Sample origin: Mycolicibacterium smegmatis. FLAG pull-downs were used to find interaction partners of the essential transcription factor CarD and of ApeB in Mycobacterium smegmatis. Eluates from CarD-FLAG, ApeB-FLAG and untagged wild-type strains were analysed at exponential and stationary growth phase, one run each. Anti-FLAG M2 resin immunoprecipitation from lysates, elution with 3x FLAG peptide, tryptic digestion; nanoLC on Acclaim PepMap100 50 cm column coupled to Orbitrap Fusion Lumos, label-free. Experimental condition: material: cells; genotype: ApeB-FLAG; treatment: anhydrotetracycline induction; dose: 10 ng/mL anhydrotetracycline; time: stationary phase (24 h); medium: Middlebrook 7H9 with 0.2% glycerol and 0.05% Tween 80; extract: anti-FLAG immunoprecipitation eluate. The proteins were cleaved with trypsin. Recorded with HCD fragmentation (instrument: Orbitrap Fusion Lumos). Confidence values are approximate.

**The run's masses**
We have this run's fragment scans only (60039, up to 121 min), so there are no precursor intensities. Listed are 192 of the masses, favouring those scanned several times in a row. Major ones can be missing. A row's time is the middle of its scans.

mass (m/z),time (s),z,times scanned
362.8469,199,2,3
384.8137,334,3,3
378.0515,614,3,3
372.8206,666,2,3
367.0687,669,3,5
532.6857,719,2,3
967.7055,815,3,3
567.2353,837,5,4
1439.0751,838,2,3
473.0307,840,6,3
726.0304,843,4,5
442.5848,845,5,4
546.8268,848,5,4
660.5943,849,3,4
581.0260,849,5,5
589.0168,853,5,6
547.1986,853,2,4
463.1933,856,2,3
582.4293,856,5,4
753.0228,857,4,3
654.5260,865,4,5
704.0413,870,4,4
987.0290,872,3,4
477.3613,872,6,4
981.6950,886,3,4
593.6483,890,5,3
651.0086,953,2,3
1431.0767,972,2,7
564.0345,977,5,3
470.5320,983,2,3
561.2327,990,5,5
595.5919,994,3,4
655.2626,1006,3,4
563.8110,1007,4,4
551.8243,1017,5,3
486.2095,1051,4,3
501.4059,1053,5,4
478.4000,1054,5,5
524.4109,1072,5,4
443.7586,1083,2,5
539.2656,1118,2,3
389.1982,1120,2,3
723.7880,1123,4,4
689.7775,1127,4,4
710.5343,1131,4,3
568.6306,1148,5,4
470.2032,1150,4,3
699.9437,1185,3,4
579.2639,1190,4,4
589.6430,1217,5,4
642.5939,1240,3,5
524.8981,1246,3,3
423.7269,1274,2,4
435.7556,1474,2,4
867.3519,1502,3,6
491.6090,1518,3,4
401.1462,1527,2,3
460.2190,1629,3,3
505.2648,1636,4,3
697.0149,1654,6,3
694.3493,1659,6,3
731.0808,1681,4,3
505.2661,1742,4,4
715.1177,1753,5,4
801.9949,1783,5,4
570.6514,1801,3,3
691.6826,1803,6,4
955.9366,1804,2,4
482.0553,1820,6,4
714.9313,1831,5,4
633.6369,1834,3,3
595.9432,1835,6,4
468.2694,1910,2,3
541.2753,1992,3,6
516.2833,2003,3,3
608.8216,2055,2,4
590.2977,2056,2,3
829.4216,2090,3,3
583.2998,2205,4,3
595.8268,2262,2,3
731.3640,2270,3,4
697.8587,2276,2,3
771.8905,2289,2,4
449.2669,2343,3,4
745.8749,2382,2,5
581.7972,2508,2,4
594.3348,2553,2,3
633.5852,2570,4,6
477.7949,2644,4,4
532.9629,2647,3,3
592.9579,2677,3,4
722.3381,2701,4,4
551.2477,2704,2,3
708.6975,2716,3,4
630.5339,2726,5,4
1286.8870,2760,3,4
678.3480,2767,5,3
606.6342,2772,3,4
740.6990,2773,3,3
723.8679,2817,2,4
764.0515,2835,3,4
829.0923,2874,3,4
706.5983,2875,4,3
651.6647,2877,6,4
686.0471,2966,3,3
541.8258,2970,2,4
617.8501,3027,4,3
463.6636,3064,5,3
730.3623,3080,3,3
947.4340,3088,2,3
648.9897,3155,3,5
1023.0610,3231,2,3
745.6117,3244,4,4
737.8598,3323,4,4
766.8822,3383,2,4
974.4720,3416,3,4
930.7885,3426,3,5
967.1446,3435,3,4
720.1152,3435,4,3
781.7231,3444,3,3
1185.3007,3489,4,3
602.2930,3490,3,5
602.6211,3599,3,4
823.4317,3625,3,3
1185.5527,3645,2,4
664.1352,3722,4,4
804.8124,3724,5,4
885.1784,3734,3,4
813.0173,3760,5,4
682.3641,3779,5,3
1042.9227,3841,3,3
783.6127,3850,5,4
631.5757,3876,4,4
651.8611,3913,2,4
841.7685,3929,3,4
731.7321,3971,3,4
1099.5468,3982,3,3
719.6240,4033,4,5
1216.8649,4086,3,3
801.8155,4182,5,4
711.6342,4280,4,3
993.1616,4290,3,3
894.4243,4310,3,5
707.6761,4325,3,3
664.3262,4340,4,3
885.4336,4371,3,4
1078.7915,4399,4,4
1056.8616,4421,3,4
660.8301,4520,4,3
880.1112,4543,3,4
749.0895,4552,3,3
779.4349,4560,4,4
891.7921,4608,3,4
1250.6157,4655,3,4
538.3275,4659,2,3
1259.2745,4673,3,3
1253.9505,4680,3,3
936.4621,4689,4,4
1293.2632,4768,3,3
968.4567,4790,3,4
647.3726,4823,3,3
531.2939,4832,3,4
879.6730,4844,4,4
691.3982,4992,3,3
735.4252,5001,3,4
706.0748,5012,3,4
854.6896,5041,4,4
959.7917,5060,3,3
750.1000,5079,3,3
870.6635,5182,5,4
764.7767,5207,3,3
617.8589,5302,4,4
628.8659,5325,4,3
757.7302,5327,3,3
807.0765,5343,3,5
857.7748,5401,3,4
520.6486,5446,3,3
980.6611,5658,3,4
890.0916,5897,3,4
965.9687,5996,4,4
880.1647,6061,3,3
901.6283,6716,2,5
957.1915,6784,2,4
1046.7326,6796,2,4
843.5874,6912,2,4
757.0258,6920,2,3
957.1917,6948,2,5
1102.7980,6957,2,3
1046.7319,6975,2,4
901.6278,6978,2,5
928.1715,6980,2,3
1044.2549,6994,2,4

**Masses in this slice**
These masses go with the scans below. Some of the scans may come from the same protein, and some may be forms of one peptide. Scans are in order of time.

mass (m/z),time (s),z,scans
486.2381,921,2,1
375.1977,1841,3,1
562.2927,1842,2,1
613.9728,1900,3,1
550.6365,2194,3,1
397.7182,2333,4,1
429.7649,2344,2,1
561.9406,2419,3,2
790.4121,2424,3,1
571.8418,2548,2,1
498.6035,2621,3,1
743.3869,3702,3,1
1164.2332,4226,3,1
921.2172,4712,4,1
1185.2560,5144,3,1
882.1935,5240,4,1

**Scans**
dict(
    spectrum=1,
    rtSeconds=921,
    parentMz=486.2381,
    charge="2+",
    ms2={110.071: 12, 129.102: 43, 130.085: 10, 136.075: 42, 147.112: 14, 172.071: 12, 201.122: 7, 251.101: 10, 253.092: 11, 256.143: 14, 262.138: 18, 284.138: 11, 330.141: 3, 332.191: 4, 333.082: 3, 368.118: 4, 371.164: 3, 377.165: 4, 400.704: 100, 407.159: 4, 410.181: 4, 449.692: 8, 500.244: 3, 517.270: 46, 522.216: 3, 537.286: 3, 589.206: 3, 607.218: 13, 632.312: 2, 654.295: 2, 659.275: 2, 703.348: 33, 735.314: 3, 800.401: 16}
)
Marked peaks: 129.102 [y1-H2O], 130.085 [y1-NH3], 147.112 [y1], 172.071 [b2], 201.122 [y2-NH3], 256.143 [int(PW-CO)], 284.138 [int(PW)], 332.191 [y3], 371.164 [int(GQNA)], 400.704 [y7²⁺], 500.244 [y5-NH3], 517.270 [y5], 654.295 [int(PWGQNA)], 703.348 [y6], 800.401 [y7]
Suggested sequence: GNPWGQNAK
Confidence in the match: very strong, 99%
Alternative assignments: -

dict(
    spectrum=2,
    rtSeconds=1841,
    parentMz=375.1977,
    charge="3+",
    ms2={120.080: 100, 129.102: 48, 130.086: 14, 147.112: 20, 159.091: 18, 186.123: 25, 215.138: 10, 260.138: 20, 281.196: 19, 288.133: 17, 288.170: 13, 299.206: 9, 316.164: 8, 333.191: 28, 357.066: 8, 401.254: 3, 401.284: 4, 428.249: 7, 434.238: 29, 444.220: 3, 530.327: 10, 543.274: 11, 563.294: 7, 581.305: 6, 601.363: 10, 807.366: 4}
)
Marked peaks: 120.080 [F immonium], 129.102 [y1-H2O], 130.086 [y1-NH3], 147.112 [y1], 159.091 [W immonium], 186.123 [b2], 260.138 [int(TW-CO)], 281.196 [b3-H2O], 288.133 [int(TW)], 299.206 [b3], 316.164 [y2-NH3], 333.191 [y2], 428.249 [b4], 434.238 [y3], 543.274 [b5], 563.294 [y4-H2O], 581.305 [y4], 807.366 [y6-H2O]
Suggested sequence: GKIEDFTWK
Confidence in the match: very strong, 99%
Alternative assignments: -

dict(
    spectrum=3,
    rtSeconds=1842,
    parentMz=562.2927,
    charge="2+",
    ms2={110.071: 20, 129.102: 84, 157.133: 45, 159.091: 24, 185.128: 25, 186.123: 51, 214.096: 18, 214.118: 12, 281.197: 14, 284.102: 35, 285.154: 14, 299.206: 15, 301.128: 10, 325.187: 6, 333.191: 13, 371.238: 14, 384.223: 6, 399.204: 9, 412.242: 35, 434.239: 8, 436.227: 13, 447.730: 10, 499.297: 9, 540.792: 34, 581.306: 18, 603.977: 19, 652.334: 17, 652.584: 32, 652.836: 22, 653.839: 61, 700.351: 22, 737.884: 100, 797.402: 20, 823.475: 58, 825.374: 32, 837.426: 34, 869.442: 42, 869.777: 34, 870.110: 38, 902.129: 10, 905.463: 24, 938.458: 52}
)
Same neutral mass as scan 2, at another charge and at about the same time. Recurring here: that scan's b2, b3, y2, y3 and y4.
Marked peaks: 129.102 [y1-H2O], 159.091 [W immonium], 186.123 [b2], 281.197 [b3-H2O], 299.206 [b3], 333.191 [y2], 434.239 [y3], 581.306 [y4], 825.374 [y6], 938.458 [y7]
Suggested sequence: GKIEDFTWK
Confidence in the match: very strong, 99%
Alternative assignments: -

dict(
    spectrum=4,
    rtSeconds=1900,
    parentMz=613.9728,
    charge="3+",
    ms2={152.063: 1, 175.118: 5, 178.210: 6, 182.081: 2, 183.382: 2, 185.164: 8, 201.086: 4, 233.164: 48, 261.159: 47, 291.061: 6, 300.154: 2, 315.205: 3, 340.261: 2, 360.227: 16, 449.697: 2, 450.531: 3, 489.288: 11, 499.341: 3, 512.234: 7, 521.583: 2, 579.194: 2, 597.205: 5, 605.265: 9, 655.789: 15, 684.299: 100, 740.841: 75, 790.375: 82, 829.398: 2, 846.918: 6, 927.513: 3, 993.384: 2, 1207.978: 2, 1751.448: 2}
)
Marked peaks: 175.118 [y1], 233.164 [a2], 261.159 [b2], 360.227 [b3], 489.288 [y4], 512.234 [y9²⁺], 605.265 [y11²⁺], 655.789 [y12²⁺], 684.299 [y13²⁺], 740.841 [y14²⁺], 790.375 [y15²⁺], 846.918 [y16²⁺]
Suggested sequence: FLVLGTGETC(cam)TGDSARR
Confidence in the match: very strong, 99%
Alternative assignments: -

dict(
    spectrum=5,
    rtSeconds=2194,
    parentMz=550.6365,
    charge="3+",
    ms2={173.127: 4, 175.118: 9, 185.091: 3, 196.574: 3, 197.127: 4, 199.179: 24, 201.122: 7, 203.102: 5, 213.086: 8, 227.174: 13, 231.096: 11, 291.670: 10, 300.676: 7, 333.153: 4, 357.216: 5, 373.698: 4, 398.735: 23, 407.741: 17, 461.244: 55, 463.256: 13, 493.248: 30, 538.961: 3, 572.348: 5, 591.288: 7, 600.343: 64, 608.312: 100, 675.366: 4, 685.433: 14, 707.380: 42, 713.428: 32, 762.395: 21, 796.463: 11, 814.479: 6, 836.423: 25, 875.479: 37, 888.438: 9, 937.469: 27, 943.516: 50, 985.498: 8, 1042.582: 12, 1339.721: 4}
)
Marked peaks: 175.118 [y1], 185.091 [int(TT-H2O)], 203.102 [int(TT)], 213.086 [int(TE-H2O)], 231.096 [int(TE)], 291.670 [b5-H2O²⁺], 300.676 [b5²⁺], 333.153 [int(FGQ)], 357.216 [b6²⁺], 398.735 [b7-H2O²⁺], 407.741 [b7²⁺], 461.244 [y4], 463.256 [b8-H2O²⁺], 572.348 [a5], 591.288 [y5-NH3], 600.343 [b5], 608.312 [y5], 685.433 [a6], 707.380 [y6], 713.428 [b6], 796.463 [b7-H2O], 814.479 [b7], 836.423 [y7], 937.469 [y8], 943.516 [b8], 1042.582 [b9]
Suggested sequence: RITTQITEVFGQTR
Confidence in the match: very strong, 99%
Alternative assignments: -

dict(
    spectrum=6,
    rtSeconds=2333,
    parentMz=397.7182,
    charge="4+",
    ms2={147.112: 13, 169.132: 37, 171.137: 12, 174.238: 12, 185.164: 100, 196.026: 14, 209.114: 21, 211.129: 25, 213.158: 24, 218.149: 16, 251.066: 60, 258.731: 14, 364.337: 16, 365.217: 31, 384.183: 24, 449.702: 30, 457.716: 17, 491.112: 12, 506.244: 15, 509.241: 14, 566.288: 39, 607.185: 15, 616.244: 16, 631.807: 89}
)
Marked peaks: 147.112 [y1], 185.164 [a2], 213.158 [b2], 218.149 [y2], 365.217 [y3], 566.288 [y9²⁺], 631.807 [y10²⁺]
Suggested sequence: LVIMNLRDHMFAK
Confidence in the match: very strong, 99%
Alternative assignments: -

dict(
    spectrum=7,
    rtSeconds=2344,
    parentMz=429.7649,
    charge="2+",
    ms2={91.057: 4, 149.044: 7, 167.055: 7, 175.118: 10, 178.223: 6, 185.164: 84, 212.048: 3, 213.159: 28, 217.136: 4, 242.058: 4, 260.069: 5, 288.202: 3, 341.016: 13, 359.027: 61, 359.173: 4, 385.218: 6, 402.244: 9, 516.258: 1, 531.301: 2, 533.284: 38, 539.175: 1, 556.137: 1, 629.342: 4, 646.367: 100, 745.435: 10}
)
Marked peaks: 175.118 [y1], 185.164 [a2], 213.159 [b2], 288.202 [y2], 359.173 [int(IMN)], 385.218 [y3-NH3], 402.244 [y3], 516.258 [y4-NH3], 533.284 [y4], 629.342 [y5-NH3], 646.367 [y5], 745.435 [y6]
Suggested sequence: LVIMNLR
Confidence in the match: very strong, 99%
Alternative assignments: -

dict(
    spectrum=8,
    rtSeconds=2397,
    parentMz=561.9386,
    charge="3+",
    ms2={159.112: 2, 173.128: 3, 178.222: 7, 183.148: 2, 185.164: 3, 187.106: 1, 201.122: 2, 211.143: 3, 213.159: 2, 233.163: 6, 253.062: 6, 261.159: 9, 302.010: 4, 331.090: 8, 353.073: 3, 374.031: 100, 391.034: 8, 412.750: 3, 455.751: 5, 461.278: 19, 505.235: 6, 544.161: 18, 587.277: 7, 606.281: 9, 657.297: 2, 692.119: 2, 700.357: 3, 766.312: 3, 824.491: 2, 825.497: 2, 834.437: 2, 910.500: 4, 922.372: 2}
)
Marked peaks: 233.163 [a2], 261.159 [b2], 505.235 [y5], 606.281 [y6], 766.312 [y7]
Suggested sequence: FLVLGTGETC(cam)TGDSAR
Confidence in the match: strong, 90%
Alternative assignments: -

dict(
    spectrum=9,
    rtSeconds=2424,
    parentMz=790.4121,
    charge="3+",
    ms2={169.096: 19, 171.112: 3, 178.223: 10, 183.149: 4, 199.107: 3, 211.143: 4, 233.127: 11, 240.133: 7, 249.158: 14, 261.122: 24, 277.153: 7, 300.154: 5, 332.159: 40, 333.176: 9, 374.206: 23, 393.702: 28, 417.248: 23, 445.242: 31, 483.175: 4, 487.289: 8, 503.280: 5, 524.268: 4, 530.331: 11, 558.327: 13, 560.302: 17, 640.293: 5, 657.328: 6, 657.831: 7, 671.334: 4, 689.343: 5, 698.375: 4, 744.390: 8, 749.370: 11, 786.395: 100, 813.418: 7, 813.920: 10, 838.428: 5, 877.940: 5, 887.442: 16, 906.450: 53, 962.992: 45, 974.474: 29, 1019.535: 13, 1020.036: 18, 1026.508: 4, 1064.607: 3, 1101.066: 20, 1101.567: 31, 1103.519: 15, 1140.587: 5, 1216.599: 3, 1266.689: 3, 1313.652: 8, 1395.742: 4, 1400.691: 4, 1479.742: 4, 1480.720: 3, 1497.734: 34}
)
Marked peaks: 169.096 [b2], 171.112 [int(LG)], 183.149 [int(PL-CO)], 199.107 [int(TP)], 211.143 [int(PL)], 233.127 [int(PY-CO)], 249.158 [int(YI-CO)], 261.122 [int(PY)], 277.153 [int(YI)], 300.154 [int(LGE)], 332.159 [b3], 333.176 [y3], 374.206 [int(PYI)], 393.702 [y8²⁺], 417.248 [a4], 445.242 [b4], 487.289 [int(PYIL)], 503.280 [y5], 524.268 [int(PSPLE)], 530.331 [a5], 558.327 [b5], 560.302 [y6], 657.328 [y13²⁺], 657.831 [y13²⁺ isotope], 671.334 [y7-H2O], 689.343 [y7], 698.375 [b13²⁺], 744.390 [b7], 749.370 [y15²⁺], 786.395 [y8], 813.418 [y16²⁺], 813.920 [y16²⁺ isotope], 877.940 [y17²⁺], 887.442 [y9], 906.450 [y18²⁺], 962.992 [y19²⁺], 974.474 [y10], 1019.535 [y20²⁺], 1020.036 [y20²⁺ isotope], 1101.066 [y21²⁺], 1101.567 [y21²⁺ isotope], 1103.519 [y11], 1140.587 [y22-H2O²⁺], 1216.599 [y12], 1313.652 [y13], 1395.742 [b13], 1400.691 [y14], 1480.720 [y15-NH3], 1497.734 [y15]
Suggested sequence: APYILGEKPSPLESTPEGGLGEK
Confidence in the match: very strong, 99%
Alternative assignments: -

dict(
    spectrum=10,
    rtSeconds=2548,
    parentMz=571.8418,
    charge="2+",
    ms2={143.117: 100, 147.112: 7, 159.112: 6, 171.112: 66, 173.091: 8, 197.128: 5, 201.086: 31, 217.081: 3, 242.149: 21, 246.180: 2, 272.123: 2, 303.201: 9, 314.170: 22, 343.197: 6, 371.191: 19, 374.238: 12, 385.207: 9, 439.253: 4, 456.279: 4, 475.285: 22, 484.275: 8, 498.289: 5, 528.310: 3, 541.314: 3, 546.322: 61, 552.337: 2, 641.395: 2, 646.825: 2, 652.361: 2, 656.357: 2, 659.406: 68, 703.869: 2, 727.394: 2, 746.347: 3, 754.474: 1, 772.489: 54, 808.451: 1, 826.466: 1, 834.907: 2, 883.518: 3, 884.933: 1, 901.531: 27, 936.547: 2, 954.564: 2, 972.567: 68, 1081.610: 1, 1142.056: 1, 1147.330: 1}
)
Marked peaks: 143.117 [a2], 147.112 [y1], 171.112 [b2], 173.091 [int(AT)], 201.086 [int(AE)], 242.149 [b3], 246.180 [y2], 303.201 [y3], 314.170 [int(AEL)], 343.197 [a4], 371.191 [b4], 374.238 [y4], 456.279 [a5], 475.285 [y5], 484.275 [b5], 528.310 [y6-H2O], 546.322 [y6], 641.395 [y7-H2O], 659.406 [y7], 754.474 [y8-H2O], 772.489 [y8], 883.518 [y9-H2O], 901.531 [y9], 954.564 [y10-H2O], 972.567 [y10]
Suggested sequence: AVAELLATAGVK
Confidence in the match: very strong, 99%
Alternative assignments: -

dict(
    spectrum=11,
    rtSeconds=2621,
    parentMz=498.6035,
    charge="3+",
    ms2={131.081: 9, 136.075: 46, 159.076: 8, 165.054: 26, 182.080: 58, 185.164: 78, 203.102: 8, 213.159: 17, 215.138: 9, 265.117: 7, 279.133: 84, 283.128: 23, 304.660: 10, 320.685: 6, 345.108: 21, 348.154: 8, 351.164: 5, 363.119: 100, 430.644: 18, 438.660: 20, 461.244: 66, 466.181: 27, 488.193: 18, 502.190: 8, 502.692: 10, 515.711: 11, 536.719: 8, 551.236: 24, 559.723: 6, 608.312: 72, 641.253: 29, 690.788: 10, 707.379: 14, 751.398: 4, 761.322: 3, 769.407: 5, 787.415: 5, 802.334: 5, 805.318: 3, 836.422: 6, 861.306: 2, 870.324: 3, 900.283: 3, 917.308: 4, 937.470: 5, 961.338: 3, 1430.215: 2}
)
Relative to scan 5, this peptide measures about 156.10 Da lighter. Recurring here: scan 5's y4, y5, y6, y7 and y8. Shifted by that mass: that scan's b8 to 787.415 (b7 here).
Marked peaks: 215.138 [b2], 304.660 [y5²⁺], 461.244 [y4], 608.312 [y5], 707.379 [y6], 769.407 [b7-H2O], 787.415 [b7], 836.422 [y7], 937.470 [y8]
Suggested sequence: ITTQITEVFGQTR
Confidence in the match: very strong, 99%
Alternative assignments: -

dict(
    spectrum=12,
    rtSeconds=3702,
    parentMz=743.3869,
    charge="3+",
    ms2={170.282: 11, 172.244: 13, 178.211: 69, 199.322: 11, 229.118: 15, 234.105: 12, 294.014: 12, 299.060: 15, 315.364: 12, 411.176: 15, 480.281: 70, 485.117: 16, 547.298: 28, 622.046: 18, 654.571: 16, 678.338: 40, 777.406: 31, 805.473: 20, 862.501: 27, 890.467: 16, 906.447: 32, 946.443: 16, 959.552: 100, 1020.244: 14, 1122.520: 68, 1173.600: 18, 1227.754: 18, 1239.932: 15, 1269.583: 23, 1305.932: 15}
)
Marked peaks: 229.118 [int(VE)], 480.281 [y9²⁺], 547.298 [b4], 678.338 [b5], 777.406 [b6], 805.473 [y7], 862.501 [y8], 906.447 [b7], 959.552 [y9], 1122.520 [b9], 1269.583 [b10]
Suggested sequence: RYQVMVESEFPGELGVLFK
Confidence in the match: strong, 90%
Alternative assignments: -

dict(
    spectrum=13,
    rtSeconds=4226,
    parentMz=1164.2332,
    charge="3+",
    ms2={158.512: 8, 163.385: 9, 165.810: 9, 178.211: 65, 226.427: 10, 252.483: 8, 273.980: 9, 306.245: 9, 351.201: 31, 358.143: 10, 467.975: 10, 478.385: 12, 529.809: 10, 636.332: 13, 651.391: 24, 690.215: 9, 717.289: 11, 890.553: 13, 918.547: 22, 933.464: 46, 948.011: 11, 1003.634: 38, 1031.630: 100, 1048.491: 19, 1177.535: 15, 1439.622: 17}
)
Marked peaks: 351.201 [y3], 358.143 [int(PME)], 636.332 [y6], 651.391 [b6], 890.553 [a9], 918.547 [b9], 933.464 [y9], 1003.634 [a10], 1031.630 [b10], 1048.491 [y10], 1177.535 [y11], 1439.622 [y13]
Suggested sequence: RLPNGLGPLLPMESNGEYIDFEDPAEDAVFGK
Confidence in the match: strong, 90%
Alternative assignments: -

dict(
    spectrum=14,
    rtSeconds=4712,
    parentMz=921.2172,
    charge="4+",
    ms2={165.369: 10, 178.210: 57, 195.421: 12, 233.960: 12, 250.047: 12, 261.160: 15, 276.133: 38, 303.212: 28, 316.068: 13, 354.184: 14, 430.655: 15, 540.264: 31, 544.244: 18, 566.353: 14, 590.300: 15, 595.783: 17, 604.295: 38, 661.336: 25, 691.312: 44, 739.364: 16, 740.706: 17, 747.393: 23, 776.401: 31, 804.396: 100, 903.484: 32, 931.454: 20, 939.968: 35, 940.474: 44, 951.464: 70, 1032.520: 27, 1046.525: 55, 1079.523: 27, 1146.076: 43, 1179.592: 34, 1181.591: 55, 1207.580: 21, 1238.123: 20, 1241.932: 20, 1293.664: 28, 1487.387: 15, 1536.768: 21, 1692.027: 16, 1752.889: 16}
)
Marked peaks: 261.160 [int(FL)], 276.133 [int(FQ)], 303.212 [y2], 540.264 [b9²⁺], 544.244 [b5], 590.300 [y10²⁺], 595.783 [b10-NH3²⁺], 604.295 [b10²⁺], 691.312 [b6], 740.706 [y19³⁺], 747.393 [y6], 776.401 [a7], 804.396 [b7], 903.484 [y8], 931.454 [y16-NH3²⁺], 939.968 [y16²⁺], 940.474 [y16²⁺ isotope], 951.464 [b8], 1032.520 [y9], 1046.525 [y18²⁺], 1079.523 [b9], 1146.076 [y20²⁺], 1179.592 [y10], 1181.591 [y21²⁺], 1207.580 [b10], 1238.123 [y22²⁺]
Suggested sequence: RSGNEFLFQQLAAQNVETINELFEGVETVDRK
Confidence in the match: very strong, 99%
Alternative assignments: -

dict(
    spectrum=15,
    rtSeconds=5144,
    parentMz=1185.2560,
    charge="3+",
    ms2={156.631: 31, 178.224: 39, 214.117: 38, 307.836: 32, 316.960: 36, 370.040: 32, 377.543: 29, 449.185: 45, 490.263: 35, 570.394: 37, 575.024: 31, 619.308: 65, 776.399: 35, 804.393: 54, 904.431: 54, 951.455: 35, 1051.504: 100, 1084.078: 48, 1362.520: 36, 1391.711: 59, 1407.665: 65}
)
Against scan 14, this peptide measures about 128.09 Da lighter. Shared peaks include that scan's b7 and b8. Moved by the same mass: scan 14's y6 to 619.308 (y5 here), y9 to 904.431 (y8 here), y10 to 1051.504 (y9 here).
Marked peaks: 214.117 [int(NV)], 490.263 [y4], 619.308 [y5], 776.399 [a7], 804.393 [b7], 904.431 [y8], 951.455 [b8], 1051.504 [y9], 1391.711 [b12], 1407.665 [y12]
Suggested sequence: RSGNEFLFQQLAAQNVETINELFEGVETVDR
Confidence in the match: strong, 90%
Alternative assignments: -

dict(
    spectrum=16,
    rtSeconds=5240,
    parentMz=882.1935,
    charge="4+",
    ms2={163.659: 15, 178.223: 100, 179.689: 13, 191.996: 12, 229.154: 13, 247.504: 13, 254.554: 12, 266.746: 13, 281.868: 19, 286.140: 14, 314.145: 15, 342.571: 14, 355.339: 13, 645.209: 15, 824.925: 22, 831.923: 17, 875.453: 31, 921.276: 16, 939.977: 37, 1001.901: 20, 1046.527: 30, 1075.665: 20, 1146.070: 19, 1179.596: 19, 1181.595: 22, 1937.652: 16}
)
Compared with scan 14, the neutral mass is about 156.09 Da lighter. The peaks in common include scan 14's y10, y16²⁺, y18²⁺, y20²⁺ and y21²⁺.
Marked peaks: 286.140 [int(EGV)], 314.145 [int(AQN)], 824.925 [y14²⁺], 875.453 [y15²⁺], 939.977 [y16²⁺], 1046.527 [y18²⁺], 1146.070 [y20²⁺], 1179.596 [y10], 1181.595 [y21²⁺]
Suggested sequence: SGNEFLFQQLAAQNVETINELFEGVETVDRK
Confidence in the match: weak, 60%
Alternative assignments: anything else (weak, 40%)

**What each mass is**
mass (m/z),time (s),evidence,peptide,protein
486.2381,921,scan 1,GNPWGQNAK,Iron-sulfur-binding reductase (I7FE09)
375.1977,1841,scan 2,GKIEDFTWK,Iron-sulfur-binding reductase (I7FE09)
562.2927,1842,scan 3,GKIEDFTWK,Iron-sulfur-binding reductase (I7FE09)
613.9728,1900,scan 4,FLVLGTGETC(cam)TGDSARR,Iron-sulfur-binding reductase (I7FE09)
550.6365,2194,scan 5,RITTQITEVFGQTR,Iron-sulfur-binding reductase (I7FE09)
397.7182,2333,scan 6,LVIMNLRDHMFAK,Iron-sulfur-binding reductase (I7FE09)
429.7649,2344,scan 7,LVIMNLR,Iron-sulfur-binding reductase (I7FE09)
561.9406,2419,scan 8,FLVLGTGETC(cam)TGDSAR,Iron-sulfur-binding reductase (I7FE09)
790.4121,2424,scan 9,APYILGEKPSPLESTPEGGLGEK,Iron-sulfur-binding reductase (I7FE09)
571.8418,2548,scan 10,AVAELLATAGVK,Iron-sulfur-binding reductase (I7FE09)
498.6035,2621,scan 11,ITTQITEVFGQTR,Iron-sulfur-binding reductase (I7FE09)
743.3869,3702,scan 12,RYQVMVESEFPGELGVLFK,Iron-sulfur-binding reductase (I7FE09)
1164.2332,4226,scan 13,RLPNGLGPLLPMESNGEYIDFEDPAEDAVFGK,Iron-sulfur-binding reductase (I7FE09)
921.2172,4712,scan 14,RSGNEFLFQQLAAQNVETINELFEGVETVDRK,Iron-sulfur-binding reductase (I7FE09)
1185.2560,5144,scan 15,RSGNEFLFQQLAAQNVETINELFEGVETVDR,Iron-sulfur-binding reductase (I7FE09)
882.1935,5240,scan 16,SGNEFLFQQLAAQNVETINELFEGVETVDRK (uncertain),"Iron-sulfur-binding reductase (I7FE09), if the peptide is right"

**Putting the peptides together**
- Scans 1, 2, 3, 4, 5, 6, 7, 8, 9, 10, 11, 12, 13, 14 and 15: 14 peptides of Iron-sulfur-binding reductase (MSMEI_0673, I7FE09). These scans cover residues 54-67, 253-293, 324-359, 437-455, 461-469 and 517-576 of its 1042 residues. Scan 16 may belong here too.